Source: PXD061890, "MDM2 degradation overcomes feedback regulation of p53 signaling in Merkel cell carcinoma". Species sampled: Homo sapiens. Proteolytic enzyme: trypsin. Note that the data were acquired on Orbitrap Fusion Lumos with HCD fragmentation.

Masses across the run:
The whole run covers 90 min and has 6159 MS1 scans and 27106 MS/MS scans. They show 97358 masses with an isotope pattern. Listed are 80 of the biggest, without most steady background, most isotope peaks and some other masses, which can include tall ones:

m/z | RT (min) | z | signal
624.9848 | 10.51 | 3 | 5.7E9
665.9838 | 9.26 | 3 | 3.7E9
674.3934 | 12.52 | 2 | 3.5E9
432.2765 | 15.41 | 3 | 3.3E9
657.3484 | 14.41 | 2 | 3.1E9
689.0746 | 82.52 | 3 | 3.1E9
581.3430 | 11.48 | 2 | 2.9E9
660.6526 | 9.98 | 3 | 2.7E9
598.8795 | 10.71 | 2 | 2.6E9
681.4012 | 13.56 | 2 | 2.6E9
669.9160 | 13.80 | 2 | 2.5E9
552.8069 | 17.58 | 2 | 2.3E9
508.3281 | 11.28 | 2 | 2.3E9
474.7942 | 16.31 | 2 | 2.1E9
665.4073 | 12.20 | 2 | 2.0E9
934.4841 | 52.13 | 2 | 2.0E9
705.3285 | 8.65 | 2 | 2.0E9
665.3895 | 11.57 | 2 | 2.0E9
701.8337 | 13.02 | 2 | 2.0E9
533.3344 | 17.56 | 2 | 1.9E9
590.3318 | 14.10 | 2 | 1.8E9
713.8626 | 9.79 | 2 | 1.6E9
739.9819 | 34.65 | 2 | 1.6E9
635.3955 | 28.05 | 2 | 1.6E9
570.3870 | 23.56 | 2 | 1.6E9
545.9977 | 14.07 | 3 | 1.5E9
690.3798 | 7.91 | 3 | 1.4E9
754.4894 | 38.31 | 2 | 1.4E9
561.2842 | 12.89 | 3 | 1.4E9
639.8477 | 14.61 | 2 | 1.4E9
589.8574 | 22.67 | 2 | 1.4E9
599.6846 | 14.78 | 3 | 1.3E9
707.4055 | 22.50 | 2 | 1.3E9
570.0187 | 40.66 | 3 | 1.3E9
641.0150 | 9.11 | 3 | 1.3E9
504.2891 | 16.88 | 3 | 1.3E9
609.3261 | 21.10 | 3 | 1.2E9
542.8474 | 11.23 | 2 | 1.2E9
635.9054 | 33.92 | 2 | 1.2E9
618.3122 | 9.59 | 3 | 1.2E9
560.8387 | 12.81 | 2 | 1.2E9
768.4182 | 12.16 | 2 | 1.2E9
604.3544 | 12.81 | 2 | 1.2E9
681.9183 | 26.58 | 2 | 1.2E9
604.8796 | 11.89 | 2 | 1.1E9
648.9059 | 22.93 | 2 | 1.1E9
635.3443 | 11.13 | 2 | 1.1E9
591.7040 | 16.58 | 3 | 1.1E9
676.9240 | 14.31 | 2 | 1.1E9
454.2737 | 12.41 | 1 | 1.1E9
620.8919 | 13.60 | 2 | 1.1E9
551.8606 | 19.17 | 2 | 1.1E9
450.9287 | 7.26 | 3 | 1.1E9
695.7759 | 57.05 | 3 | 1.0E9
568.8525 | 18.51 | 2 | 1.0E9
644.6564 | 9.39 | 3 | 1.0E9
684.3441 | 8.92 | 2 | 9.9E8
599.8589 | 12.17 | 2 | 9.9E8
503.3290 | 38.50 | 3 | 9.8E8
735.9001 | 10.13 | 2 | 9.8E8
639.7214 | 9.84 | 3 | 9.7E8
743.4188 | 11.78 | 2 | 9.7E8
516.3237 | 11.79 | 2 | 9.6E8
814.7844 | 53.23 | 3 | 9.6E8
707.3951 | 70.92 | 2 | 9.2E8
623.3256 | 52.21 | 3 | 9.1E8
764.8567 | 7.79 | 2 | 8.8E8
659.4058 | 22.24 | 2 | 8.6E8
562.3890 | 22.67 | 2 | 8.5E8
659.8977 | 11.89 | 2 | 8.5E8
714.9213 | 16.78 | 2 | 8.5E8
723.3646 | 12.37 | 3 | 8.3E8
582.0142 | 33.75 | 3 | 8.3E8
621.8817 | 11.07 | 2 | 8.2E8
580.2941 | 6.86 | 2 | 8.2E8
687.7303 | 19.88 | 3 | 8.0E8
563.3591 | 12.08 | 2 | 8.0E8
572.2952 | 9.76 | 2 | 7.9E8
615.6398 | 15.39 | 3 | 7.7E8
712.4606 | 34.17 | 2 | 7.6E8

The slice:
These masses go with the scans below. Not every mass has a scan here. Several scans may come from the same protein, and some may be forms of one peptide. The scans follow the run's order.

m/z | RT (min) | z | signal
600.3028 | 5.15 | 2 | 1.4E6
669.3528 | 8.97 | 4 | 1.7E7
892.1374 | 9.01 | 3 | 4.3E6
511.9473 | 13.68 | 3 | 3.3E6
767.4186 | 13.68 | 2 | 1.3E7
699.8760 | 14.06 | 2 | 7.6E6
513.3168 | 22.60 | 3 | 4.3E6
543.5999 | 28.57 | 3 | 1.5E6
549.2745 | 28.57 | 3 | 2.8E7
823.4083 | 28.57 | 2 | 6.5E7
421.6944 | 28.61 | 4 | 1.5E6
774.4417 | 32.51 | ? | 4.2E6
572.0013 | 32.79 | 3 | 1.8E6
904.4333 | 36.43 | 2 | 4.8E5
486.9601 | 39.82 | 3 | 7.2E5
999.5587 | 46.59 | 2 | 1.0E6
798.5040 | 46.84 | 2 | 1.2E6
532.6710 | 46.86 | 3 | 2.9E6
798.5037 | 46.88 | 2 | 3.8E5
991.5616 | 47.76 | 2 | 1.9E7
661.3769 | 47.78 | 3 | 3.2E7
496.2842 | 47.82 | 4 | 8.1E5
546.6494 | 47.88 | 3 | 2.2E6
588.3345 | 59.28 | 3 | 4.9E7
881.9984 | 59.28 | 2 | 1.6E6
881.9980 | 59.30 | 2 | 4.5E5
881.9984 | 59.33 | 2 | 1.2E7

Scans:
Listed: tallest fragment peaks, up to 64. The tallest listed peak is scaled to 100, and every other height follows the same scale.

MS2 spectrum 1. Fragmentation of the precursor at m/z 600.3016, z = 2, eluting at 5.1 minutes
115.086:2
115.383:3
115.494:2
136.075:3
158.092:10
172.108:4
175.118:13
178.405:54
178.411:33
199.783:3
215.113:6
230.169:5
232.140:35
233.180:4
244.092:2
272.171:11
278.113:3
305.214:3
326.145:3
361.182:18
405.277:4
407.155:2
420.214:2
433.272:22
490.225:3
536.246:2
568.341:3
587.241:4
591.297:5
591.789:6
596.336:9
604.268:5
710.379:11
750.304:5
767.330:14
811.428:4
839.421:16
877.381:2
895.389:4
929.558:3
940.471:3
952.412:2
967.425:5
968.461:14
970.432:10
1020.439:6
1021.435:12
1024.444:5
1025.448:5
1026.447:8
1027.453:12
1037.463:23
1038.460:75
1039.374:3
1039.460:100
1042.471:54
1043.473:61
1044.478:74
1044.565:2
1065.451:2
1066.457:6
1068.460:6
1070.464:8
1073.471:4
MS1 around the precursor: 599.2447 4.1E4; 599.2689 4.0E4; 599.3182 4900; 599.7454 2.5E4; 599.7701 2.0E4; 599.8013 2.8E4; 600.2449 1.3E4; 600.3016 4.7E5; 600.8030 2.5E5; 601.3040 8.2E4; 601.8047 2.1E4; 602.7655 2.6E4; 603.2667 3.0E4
Sequences that fit:
1) (tmtpro)-QYNEEGR, 0.99
Protein: Heterogeneous nuclear ribonucleoprotein U-like protein 1 (HNRNPUL1, Q9BUJ2)
What each peak is: 136.075 [imm. Y], 158.092 [y_1-NH3], 175.118 [y_1], 215.113 [y_2-NH3], 232.140 [y_2], 305.214 [whole tag], 361.182 [y_3], 405.277 [a_1], 407.155 [int(YNE)], 433.272 [b_1], 490.225 [y_4], 568.341 [a_2], 587.241 [y_5-NH3], 591.297 [prec-H2O(2+)], 591.789 [prec-NH3(2+)], 596.336 [b_2], 604.268 [y_5], 710.379 [b_3], 750.304 [y_6-NH3], 767.330 [y_6], 811.428 [a_4], 839.421 [b_4], 940.471 [a_5], 968.461 [b_5]

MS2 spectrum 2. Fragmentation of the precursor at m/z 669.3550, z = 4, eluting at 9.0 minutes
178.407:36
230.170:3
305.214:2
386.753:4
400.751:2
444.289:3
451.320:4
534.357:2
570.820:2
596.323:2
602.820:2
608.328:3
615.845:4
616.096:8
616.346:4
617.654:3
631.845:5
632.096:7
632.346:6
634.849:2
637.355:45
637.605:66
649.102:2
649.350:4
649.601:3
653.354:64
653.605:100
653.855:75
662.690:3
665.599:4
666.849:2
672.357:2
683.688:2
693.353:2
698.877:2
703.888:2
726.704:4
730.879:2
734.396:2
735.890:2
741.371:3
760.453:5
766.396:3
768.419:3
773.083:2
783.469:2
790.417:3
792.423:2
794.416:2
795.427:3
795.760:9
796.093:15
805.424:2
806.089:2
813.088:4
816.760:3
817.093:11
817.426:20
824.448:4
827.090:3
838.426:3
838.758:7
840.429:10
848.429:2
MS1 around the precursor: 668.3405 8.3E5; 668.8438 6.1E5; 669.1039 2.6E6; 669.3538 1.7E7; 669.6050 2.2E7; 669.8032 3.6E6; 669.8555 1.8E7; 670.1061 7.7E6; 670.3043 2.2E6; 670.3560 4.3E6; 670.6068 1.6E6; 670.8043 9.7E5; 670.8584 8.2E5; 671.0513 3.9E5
Sequences that fit:
1) (tmtpro)-RPLEM(ox)EQQQAYRPEM(ox)K(tmtpro), 0.90
Protein: Heterogeneous nuclear ribonucleoprotein U-like protein 1 (HNRNPUL1, Q9BUJ2)
What each peak is: 305.214 [whole tag], 400.751 [b_4(2+)], 451.320 [y_1], 534.357 [y_2-CH4SO], 602.820 [b_7(2+)], 617.654 [b_12(3+)], 653.354 [prec-CH4SO(4+)], 653.605 [prec-CH4SO(4+) iso1], 653.855 [prec-CH4SO(4+) iso2], 666.849 [b_8(2+)], 703.888 [y_9-CH4SO(2+)], 730.879 [b_9(2+)], 735.890 [y_9(2+)], 760.453 [y_4-CH4SO], 766.396 [b_10(2+)], 783.469 [b_4-NH3], 824.448 [y_4]

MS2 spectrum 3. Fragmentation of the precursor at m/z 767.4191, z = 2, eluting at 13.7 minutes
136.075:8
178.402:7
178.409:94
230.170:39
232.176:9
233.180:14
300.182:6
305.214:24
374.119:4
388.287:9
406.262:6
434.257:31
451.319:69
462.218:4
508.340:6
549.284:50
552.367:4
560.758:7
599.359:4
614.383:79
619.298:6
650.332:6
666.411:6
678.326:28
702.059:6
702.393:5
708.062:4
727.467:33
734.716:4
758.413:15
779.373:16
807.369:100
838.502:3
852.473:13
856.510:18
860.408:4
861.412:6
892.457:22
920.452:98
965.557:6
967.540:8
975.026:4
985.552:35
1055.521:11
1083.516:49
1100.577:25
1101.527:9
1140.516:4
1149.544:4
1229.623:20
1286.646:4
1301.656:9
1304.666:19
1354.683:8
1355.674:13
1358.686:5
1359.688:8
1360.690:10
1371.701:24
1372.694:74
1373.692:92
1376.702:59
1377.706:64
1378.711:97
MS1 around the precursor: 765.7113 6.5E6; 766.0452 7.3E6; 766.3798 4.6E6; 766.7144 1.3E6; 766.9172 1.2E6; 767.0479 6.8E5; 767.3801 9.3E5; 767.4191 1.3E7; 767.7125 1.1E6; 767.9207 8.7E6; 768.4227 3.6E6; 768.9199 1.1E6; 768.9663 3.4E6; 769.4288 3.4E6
Sequences that fit:
1) (tmtpro)-EDEEIYK(tmtpro), 0.99
Protein: Menin (MEN1, O00255)
What each peak is: 136.075 [imm. Y], 305.214 [whole tag], 374.119 [int(DEE)], 406.262 [a_1], 434.257 [b_1], 451.319 [y_1], 549.284 [b_2], 614.383 [y_2], 650.332 [a_3], 678.326 [b_3], 727.467 [y_3], 758.413 [prec-H2O(2+)], 779.373 [a_4], 807.369 [b_4], 838.502 [y_4-H2O], 856.510 [y_4], 892.457 [a_5], 920.452 [b_5], 967.540 [y_5-H2O], 985.552 [y_5], 1055.521 [a_6], 1083.516 [b_6], 1100.577 [y_6]

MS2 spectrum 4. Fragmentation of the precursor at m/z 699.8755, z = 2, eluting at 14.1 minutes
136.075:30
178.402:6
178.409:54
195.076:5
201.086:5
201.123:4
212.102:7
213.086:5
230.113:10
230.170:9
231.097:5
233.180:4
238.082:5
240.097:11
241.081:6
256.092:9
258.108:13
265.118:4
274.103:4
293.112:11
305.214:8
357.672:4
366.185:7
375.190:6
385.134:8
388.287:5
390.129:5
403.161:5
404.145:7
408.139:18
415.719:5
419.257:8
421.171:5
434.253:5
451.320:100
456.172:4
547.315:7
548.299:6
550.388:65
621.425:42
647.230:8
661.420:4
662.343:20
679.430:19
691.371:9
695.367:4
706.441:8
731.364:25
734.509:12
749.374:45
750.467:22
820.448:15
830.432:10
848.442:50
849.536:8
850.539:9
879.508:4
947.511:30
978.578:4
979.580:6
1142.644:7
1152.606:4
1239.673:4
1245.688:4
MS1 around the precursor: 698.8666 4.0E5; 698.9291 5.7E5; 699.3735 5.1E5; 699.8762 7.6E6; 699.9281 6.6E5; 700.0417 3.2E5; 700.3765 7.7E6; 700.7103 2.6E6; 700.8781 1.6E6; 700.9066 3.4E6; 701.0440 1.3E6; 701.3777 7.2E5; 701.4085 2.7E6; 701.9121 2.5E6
Sequences that fit:
1) QEYEDIAVK(tmtpro), 0.99
Protein: UDP-N-acetylglucosamine--peptide N-acetylglucosaminyltransferase 110 kDa subunit (OGT, O15294)
What each peak is: 136.075 [imm. Y], 230.113 [a_2], 240.097 [b_2-H2O], 241.081 [b_2-NH3], 258.108 [b_2], 305.214 [whole tag], 390.129 [int(YED-H2O)], 403.161 [b_3-H2O], 404.145 [b_3-NH3], 408.139 [int(YED)], 421.171 [b_3], 451.320 [y_1], 550.388 [y_2], 621.425 [y_3], 647.230 [b_5-H2O], 734.509 [y_4], 849.536 [y_5], 978.578 [y_6]

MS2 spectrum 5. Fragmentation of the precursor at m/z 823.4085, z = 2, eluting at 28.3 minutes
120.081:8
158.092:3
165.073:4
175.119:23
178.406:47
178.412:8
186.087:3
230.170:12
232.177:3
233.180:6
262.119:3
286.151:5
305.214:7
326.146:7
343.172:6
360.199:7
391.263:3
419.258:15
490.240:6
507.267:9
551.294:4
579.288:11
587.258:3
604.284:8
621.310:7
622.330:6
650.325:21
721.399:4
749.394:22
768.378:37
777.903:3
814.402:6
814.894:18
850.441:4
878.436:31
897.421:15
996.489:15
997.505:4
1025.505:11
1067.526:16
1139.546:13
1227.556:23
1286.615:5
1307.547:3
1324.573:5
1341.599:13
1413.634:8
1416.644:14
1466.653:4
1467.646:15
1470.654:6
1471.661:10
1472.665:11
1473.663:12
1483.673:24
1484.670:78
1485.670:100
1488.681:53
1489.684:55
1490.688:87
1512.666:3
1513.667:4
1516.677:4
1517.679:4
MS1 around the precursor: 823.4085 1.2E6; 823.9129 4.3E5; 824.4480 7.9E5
Sequences that fit:
1) (tmtpro)-NC(cam)AVEFNFGQR, 0.99
Protein: Heterogeneous nuclear ribonucleoprotein U-like protein 1 (HNRNPUL1, Q9BUJ2)
What each peak is: 120.081 [imm. F], 158.092 [y_1-NH3], 175.119 [y_1], 286.151 [y_2-NH3], 305.214 [whole tag], 343.172 [y_3-NH3], 360.199 [y_3], 391.263 [a_1], 419.258 [b_1], 490.240 [y_4-NH3], 507.267 [y_4], 551.294 [a_2], 579.288 [b_2], 604.284 [y_5-NH3], 621.310 [y_5], 622.330 [a_3], 650.325 [b_3], 721.399 [a_4], 749.394 [b_4], 768.378 [y_6], 814.402 [prec-H2O(2+)], 814.894 [prec-NH3(2+)], 850.441 [a_5], 878.436 [b_5], 897.421 [y_7], 996.489 [y_8], 997.505 [a_6], 1025.505 [b_6], 1067.526 [y_9], 1139.546 [b_7], 1227.556 [y_10], 1286.615 [b_8]

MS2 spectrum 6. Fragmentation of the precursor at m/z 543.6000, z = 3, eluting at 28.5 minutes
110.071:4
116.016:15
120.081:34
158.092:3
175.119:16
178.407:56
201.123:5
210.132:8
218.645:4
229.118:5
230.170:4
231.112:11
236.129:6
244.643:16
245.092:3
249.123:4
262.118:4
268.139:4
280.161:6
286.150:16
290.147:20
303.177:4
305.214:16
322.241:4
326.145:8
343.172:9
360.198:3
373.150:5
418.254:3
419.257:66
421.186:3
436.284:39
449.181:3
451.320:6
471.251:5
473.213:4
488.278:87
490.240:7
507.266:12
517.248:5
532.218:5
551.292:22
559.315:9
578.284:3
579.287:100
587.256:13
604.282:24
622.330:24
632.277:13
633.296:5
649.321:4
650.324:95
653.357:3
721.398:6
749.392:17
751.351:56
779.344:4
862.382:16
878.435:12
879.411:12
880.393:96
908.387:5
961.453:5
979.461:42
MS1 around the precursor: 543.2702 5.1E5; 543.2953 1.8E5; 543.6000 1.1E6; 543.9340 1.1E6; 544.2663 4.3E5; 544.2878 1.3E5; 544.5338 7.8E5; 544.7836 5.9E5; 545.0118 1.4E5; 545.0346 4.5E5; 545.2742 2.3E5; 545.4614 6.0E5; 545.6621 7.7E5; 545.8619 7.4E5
Sequences that fit: unknown

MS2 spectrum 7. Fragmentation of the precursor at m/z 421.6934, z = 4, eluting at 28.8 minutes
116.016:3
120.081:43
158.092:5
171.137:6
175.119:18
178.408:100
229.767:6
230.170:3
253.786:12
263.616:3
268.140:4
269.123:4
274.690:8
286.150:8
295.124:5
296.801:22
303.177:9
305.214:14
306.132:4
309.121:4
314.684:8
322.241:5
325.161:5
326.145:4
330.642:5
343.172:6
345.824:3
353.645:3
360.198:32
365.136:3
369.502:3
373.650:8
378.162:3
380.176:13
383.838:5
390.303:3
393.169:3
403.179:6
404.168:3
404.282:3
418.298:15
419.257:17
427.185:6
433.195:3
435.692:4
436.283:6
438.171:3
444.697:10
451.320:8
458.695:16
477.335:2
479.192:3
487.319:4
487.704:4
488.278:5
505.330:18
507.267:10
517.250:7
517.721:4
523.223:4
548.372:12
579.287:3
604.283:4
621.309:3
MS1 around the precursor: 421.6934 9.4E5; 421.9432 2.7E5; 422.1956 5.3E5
Against scan 5, this peptide measures about 37.94 Da heavier. Recurring here: scan 5's b_1, b_2, y_1, y_3, y_4 and y_5.
Sequences that fit:
1) (tmtpro)-NC(cam)AVEFNFGQR with a calcium ion in place of two protons (+37.947 Da) (unlocalised), 0.90
Protein: Heterogeneous nuclear ribonucleoprotein U-like protein 1 (HNRNPUL1, Q9BUJ2)
What each peak is: 120.081 [imm. F], 158.092 [y_1-NH3], 175.119 [y_1], 286.150 [y_2-NH3], 303.177 [y_2], 305.214 [whole tag], 343.172 [y_3-NH3], 360.198 [y_3], 419.257 [b_1], 507.267 [y_4], 517.721 [y_8(2+)], 579.287 [b_2], 604.283 [y_5-NH3], 621.309 [y_5]

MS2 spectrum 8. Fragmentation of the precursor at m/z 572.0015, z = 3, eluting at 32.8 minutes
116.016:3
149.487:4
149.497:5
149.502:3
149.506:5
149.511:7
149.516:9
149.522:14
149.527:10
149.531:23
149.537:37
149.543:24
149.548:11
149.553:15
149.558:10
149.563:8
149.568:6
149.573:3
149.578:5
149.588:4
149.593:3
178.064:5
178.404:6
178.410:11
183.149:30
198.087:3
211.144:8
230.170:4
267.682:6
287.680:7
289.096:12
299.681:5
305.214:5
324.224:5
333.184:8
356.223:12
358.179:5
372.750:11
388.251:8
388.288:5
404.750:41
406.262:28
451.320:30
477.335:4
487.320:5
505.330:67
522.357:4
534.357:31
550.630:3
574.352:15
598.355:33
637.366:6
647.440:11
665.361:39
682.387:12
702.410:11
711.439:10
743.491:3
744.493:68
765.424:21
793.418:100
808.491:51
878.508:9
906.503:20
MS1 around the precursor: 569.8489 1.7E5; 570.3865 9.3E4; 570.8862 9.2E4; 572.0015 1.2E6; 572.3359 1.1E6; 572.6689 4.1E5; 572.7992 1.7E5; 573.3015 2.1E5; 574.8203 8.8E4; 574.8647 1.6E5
Sequences that fit:
1) (tmtpro)-TVC(cam)QIPLM(ox)K(tmtpro), 0.99
Protein: E3 ubiquitin-protein ligase TRIM4 (TRIM4, Q9C037)
What each peak is: 183.149 [int(IP-CO)], 211.144 [int(IP)], 267.682 [y_2-CH4SO(2+)], 289.096 [int(C(cam)Q)], 299.681 [y_2(2+)], 305.214 [whole tag], 324.224 [y_3-CH4SO(2+)], 356.223 [y_3(2+)], 358.179 [int(PLM(ox))], 372.750 [y_4-CH4SO(2+)], 404.750 [y_4(2+)], 406.262 [b_1], 451.320 [y_1], 477.335 [a_2], 487.320 [b_2-H2O], 505.330 [b_2], 534.357 [y_2-CH4SO], 598.355 [y_2], 637.366 [a_3], 647.440 [y_3-CH4SO], 665.361 [b_3], 711.439 [y_3], 744.493 [y_4-CH4SO], 765.424 [a_4], 793.418 [b_4], 808.491 [y_4], 878.508 [a_5], 906.503 [b_5]

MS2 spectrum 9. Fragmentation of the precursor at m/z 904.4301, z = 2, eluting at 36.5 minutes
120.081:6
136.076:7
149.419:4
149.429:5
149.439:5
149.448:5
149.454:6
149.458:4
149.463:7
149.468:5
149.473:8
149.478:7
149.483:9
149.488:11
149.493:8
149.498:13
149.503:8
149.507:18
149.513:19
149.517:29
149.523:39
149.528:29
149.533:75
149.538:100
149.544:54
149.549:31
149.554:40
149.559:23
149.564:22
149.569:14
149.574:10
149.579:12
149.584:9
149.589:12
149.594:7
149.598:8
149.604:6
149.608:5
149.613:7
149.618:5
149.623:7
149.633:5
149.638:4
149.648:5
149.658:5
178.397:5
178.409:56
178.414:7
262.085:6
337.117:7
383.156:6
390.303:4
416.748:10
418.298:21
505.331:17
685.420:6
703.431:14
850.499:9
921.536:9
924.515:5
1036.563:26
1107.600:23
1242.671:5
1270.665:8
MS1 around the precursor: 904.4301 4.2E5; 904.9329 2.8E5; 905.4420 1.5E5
Sequences that fit:
1) (tmtpro)-ISPTFADAYSNM(ox)GN, 0.99
Protein: UDP-N-acetylglucosamine--peptide N-acetylglucosaminyltransferase 110 kDa subunit (OGT, O15294)
What each peak is: 120.081 [imm. F], 136.076 [imm. Y], 337.117 [y_3], 390.303 [a_1], 418.298 [b_1], 505.331 [b_2], 685.420 [b_4-H2O], 703.431 [b_4], 850.499 [b_5], 921.536 [b_6], 1036.563 [b_7], 1107.600 [b_8], 1242.671 [a_9], 1270.665 [b_9]

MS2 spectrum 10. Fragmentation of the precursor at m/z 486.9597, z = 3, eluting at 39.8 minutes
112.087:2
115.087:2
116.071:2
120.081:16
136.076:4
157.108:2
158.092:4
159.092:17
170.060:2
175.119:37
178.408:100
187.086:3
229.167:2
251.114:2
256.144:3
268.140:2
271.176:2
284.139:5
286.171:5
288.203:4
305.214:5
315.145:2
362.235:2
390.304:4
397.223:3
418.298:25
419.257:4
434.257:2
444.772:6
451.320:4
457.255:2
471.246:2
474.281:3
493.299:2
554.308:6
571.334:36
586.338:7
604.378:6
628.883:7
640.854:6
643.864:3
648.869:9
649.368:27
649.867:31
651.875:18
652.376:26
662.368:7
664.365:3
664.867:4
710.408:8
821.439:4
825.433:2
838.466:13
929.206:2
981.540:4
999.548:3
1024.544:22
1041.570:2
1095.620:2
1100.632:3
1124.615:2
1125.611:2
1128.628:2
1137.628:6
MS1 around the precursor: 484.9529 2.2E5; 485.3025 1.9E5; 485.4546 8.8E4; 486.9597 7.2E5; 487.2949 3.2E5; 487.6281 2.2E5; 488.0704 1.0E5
Sequences that fit:
1) (tmtpro)-LWQRPWLR, 0.99
Protein: 2-oxoglutarate and iron-dependent oxygenase domain-containing protein 3 (OGFOD3, Q6PK18)
What each peak is: 112.087 [imm. R-NH3], 157.108 [y_1-H2O], 158.092 [y_1-NH3], 159.092 [imm. W], 175.119 [y_1], 271.176 [y_2-NH3], 286.171 [y_4(2+)], 288.203 [y_2], 305.214 [whole tag], 390.304 [a_1], 397.223 [int(PWL)], 418.298 [b_1], 444.772 [b_4(2+)], 457.255 [y_3-NH3], 471.246 [int(WQR)], 474.281 [y_3], 493.299 [b_5(2+)], 554.308 [y_4-NH3], 571.334 [y_4], 586.338 [b_6(2+)], 604.378 [b_2], 710.408 [y_5-NH3], 838.466 [y_6-NH3], 1024.544 [y_7-NH3], 1041.570 [y_7]

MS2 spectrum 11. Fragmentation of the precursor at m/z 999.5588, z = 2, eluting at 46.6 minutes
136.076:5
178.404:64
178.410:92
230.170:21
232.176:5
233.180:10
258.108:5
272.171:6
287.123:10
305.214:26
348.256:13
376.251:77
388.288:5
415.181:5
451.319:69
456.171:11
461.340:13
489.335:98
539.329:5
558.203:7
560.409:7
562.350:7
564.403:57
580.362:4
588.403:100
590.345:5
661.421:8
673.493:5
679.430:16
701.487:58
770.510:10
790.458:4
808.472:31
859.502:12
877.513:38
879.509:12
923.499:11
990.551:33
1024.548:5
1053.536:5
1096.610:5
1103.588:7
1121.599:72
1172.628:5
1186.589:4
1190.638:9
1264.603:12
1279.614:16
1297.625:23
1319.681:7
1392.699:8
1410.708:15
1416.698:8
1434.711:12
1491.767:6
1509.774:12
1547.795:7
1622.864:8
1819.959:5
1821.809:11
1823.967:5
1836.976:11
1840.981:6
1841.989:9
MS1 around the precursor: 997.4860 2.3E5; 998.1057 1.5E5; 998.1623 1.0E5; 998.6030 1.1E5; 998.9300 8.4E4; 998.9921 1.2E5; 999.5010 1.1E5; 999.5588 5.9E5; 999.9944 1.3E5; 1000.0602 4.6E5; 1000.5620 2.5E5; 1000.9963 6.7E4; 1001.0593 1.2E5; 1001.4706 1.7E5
Sequences that fit: not identified

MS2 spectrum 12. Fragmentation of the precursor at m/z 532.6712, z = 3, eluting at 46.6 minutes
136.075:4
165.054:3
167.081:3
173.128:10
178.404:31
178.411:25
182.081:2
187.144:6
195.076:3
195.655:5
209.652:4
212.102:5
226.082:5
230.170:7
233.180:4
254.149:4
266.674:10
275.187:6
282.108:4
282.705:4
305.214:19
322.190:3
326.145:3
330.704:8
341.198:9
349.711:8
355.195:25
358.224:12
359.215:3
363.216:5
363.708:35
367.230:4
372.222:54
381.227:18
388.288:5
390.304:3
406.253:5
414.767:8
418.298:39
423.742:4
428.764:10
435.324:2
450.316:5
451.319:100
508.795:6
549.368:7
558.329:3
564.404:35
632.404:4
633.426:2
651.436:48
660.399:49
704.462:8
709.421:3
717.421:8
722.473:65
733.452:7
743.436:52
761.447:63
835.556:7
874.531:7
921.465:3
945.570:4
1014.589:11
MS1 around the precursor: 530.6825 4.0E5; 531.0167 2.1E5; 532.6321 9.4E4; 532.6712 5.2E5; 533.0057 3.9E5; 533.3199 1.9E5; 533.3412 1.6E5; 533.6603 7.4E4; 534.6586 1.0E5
Sequences that fit:
1) (tmtpro)-LNQTIASLK(tmtpro), 0.99
Protein: E3 ubiquitin-protein ligase TRIM4 (TRIM4, Q9C037)
What each peak is: 282.705 [y_2(2+)], 305.214 [whole tag], 390.304 [a_1], 418.298 [b_1], 451.319 [y_1], 564.404 [y_2], 632.404 [a_3], 633.426 [y_3-H2O], 651.436 [y_3], 660.399 [b_3], 704.462 [y_4-H2O], 722.473 [y_4], 733.452 [a_4], 743.436 [b_4-H2O], 761.447 [b_4], 835.556 [y_5], 874.531 [b_5], 945.570 [b_6], 1014.589 [b_7-H2O]

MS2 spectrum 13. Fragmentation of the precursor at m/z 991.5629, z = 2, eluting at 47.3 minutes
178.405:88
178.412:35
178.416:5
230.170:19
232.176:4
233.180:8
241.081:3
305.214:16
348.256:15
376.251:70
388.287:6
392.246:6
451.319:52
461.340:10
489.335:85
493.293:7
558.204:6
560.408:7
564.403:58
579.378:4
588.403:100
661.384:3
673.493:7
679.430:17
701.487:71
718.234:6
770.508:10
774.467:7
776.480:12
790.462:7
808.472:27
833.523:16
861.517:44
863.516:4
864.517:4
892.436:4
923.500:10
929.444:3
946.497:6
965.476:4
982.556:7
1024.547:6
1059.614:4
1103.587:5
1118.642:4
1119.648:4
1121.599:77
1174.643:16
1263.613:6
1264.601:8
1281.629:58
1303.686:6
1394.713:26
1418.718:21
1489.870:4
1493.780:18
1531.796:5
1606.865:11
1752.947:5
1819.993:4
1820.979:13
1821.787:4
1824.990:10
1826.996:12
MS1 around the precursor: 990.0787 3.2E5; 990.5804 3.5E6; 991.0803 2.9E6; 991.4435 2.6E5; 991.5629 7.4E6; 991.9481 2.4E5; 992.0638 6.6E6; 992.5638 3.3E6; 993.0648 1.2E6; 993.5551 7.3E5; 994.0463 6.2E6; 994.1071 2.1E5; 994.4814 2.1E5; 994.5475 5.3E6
Sequences that fit:
1) (tmtpro)-AIVIC(cam)PTDEDLK(tmtpro), 0.99
Protein: Heterogeneous nuclear ribonucleoprotein U-like protein 1 (HNRNPUL1, Q9BUJ2)
What each peak is: 305.214 [whole tag], 348.256 [a_1], 376.251 [b_1], 451.319 [y_1], 461.340 [a_2], 489.335 [b_2], 558.204 [int(PTDED)], 560.408 [a_3], 564.403 [y_2], 588.403 [b_3], 673.493 [a_4], 679.430 [y_3], 701.487 [b_4], 790.462 [y_4-H2O], 808.472 [y_4], 833.523 [a_5], 861.517 [b_5], 923.500 [y_5], 982.556 [prec-H2O(2+)], 1024.547 [y_6], 1059.614 [b_7], 1103.587 [y_7-H2O], 1121.599 [y_7], 1174.643 [b_8], 1263.613 [y_8-H2O], 1264.601 [y_8-NH3], 1281.629 [y_8], 1303.686 [b_9], 1394.713 [y_9], 1418.718 [b_10], 1493.780 [y_10], 1531.796 [b_11], 1606.865 [y_11]

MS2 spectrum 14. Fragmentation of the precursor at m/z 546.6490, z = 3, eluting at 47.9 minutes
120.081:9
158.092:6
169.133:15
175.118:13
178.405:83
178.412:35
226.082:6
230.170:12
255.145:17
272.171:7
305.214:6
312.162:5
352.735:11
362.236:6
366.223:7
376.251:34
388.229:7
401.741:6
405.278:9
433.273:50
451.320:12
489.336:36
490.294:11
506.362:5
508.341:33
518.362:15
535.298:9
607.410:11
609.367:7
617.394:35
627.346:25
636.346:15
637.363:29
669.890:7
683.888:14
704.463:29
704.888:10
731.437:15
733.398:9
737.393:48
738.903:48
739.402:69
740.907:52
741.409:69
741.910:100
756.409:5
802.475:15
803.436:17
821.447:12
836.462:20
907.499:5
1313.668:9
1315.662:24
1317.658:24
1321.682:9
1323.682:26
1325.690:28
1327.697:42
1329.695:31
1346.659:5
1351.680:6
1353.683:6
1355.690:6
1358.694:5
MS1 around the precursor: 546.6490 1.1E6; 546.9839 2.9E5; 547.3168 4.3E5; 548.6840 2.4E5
Sequences that fit:
1) (tmtpro)-ALQNAVTTFVNR, 0.99
Protein: Hepatocyte growth factor-regulated tyrosine kinase substrate (HGS, O14964)
What each peak is: 120.081 [imm. F], 158.092 [y_1-NH3], 175.118 [y_1], 305.214 [whole tag], 376.251 [b_1], 388.229 [y_3], 489.336 [b_2], 535.298 [y_4], 617.394 [b_3], 636.346 [y_5], 731.437 [b_4], 737.393 [y_6], 802.475 [b_5], 836.462 [y_7], 907.499 [y_8]

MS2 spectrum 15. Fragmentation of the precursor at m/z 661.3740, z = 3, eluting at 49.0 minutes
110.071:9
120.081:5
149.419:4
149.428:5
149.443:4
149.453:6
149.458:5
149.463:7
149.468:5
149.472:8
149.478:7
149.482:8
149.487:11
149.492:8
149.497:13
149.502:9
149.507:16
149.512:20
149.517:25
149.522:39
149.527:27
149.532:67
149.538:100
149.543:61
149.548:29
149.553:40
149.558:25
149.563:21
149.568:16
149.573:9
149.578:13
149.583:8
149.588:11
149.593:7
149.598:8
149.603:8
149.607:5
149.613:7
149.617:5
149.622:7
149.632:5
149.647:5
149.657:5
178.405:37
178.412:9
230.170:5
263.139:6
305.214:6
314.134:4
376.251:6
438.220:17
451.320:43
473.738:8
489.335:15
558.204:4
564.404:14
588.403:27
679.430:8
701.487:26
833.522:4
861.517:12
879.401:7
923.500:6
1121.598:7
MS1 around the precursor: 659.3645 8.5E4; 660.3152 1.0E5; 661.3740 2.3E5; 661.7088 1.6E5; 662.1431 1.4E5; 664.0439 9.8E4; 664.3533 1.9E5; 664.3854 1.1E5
The same neutral mass as scan 13, in a different charge state, but 2 min later. The peaks in common include that scan's b_3, b_4, b_5, y_1, y_2, y_3, y_5 and y_7.
Sequences that fit:
1) (tmtpro)-AIVIC(cam)PTDEDLK(tmtpro), 0.99
Protein: Heterogeneous nuclear ribonucleoprotein U-like protein 1 (HNRNPUL1, Q9BUJ2)
What each peak is: 305.214 [whole tag], 376.251 [b_1], 451.320 [y_1], 489.335 [b_2], 564.404 [y_2], 588.403 [b_3], 679.430 [y_3], 701.487 [b_4], 833.522 [a_5], 861.517 [b_5], 923.500 [y_5], 1121.598 [y_7]

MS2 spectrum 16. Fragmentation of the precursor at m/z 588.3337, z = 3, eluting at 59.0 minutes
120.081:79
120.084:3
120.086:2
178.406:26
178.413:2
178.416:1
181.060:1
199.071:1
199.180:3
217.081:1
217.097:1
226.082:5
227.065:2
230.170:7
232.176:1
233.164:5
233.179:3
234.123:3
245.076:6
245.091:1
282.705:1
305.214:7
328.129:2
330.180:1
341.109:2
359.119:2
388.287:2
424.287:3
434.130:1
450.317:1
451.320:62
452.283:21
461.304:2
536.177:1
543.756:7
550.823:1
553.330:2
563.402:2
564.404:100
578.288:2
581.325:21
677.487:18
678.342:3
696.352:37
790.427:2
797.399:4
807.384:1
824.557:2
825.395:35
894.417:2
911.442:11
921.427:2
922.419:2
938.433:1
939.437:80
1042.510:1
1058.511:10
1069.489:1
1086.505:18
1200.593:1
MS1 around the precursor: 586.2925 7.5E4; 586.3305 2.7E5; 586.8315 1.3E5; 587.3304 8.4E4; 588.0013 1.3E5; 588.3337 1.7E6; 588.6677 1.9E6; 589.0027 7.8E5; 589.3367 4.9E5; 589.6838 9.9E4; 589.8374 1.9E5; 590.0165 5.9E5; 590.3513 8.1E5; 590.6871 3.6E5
Sequences that fit:
1) (tmtpro)-FEDENFILK(tmtpro), 0.99
Protein: Peptidyl-prolyl cis-trans isomerase A (PPIA, P62937)
What each peak is: 120.081 [imm. F], 217.081 [int(ED-CO)], 227.065 [int(ED-H2O)], 245.076 [int(ED)], 282.705 [y_2(2+)], 305.214 [whole tag], 341.109 [int(DEN-H2O)], 359.119 [int(DEN)], 424.287 [a_1], 451.320 [y_1], 452.283 [b_1], 553.330 [a_2], 564.404 [y_2], 581.325 [b_2], 677.487 [y_3], 678.342 [b_3-H2O], 696.352 [b_3], 797.399 [a_4], 807.384 [b_4-H2O], 824.557 [y_4], 825.395 [b_4], 911.442 [a_5], 921.427 [b_5-H2O], 922.419 [b_5-NH3], 939.437 [b_5], 1058.511 [a_6], 1069.489 [b_6-NH3], 1086.505 [b_6]

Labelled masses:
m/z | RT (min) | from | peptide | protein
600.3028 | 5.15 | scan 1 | (tmtpro)-QYNEEGR | HNRNPUL1
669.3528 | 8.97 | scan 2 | (tmtpro)-RPLEM(ox)EQQQAYRPEM(ox)K(tmtpro) | HNRNPUL1
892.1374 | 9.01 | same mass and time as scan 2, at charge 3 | (tmtpro)-RPLEM(ox)EQQQAYRPEM(ox)K(tmtpro) | HNRNPUL1
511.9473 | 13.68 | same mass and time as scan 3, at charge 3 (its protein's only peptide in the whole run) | (tmtpro)-EDEEIYK(tmtpro) | MEN1 (rests on one peptide)
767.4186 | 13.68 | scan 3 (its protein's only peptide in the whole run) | (tmtpro)-EDEEIYK(tmtpro) | MEN1 (rests on one peptide)
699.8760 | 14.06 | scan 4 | QEYEDIAVK(tmtpro) | OGT
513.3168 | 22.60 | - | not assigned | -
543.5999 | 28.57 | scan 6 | not assigned | -
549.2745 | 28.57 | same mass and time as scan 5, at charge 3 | (tmtpro)-NC(cam)AVEFNFGQR | HNRNPUL1
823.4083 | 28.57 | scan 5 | (tmtpro)-NC(cam)AVEFNFGQR | HNRNPUL1
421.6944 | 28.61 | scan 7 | (tmtpro)-NC(cam)AVEFNFGQR + a calcium ion in place of two protons (+37.947 Da) (site open) | HNRNPUL1
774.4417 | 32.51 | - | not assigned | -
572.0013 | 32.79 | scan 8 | (tmtpro)-TVC(cam)QIPLM(ox)K(tmtpro) | TRIM4
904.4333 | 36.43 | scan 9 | (tmtpro)-ISPTFADAYSNM(ox)GN | OGT
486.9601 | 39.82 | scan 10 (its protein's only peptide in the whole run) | (tmtpro)-LWQRPWLR | OGFOD3 (rests on one peptide)
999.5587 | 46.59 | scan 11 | not assigned | -
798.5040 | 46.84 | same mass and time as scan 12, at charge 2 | (tmtpro)-LNQTIASLK(tmtpro) | TRIM4
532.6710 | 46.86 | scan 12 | (tmtpro)-LNQTIASLK(tmtpro) | TRIM4
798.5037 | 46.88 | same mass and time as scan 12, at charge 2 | (tmtpro)-LNQTIASLK(tmtpro) | TRIM4
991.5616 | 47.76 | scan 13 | (tmtpro)-AIVIC(cam)PTDEDLK(tmtpro) | HNRNPUL1
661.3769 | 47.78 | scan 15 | (tmtpro)-AIVIC(cam)PTDEDLK(tmtpro) | HNRNPUL1
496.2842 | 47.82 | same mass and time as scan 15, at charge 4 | (tmtpro)-AIVIC(cam)PTDEDLK(tmtpro) | HNRNPUL1
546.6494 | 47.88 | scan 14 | (tmtpro)-ALQNAVTTFVNR | HGS
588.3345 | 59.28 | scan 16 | (tmtpro)-FEDENFILK(tmtpro) | PPIA
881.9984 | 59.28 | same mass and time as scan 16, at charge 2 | (tmtpro)-FEDENFILK(tmtpro) | PPIA
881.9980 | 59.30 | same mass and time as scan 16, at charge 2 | (tmtpro)-FEDENFILK(tmtpro) | PPIA
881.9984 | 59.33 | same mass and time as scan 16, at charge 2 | (tmtpro)-FEDENFILK(tmtpro) | PPIA

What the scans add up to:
- Scans 1, 2, 5, 7, 13 and 15: 4 peptides of Heterogeneous nuclear ribonucleoprotein U-like protein 1 (HNRNPUL1, Q9BUJ2). These scans cover residues 127-142, 376-386, 528-539 and 593-599 of its 856 residues.
- Scans 4 and 9: 2 peptides of UDP-N-acetylglucosamine--peptide N-acetylglucosaminyltransferase 110 kDa subunit (OGT, O15294). These scans cover residues 390-403 and 974-982 of its 1046 residues.
- Scans 8 and 12: 2 peptides of E3 ubiquitin-protein ligase TRIM4 (TRIM4, Q9C037). These scans cover residues 239-247 and 291-299 of its 500 residues.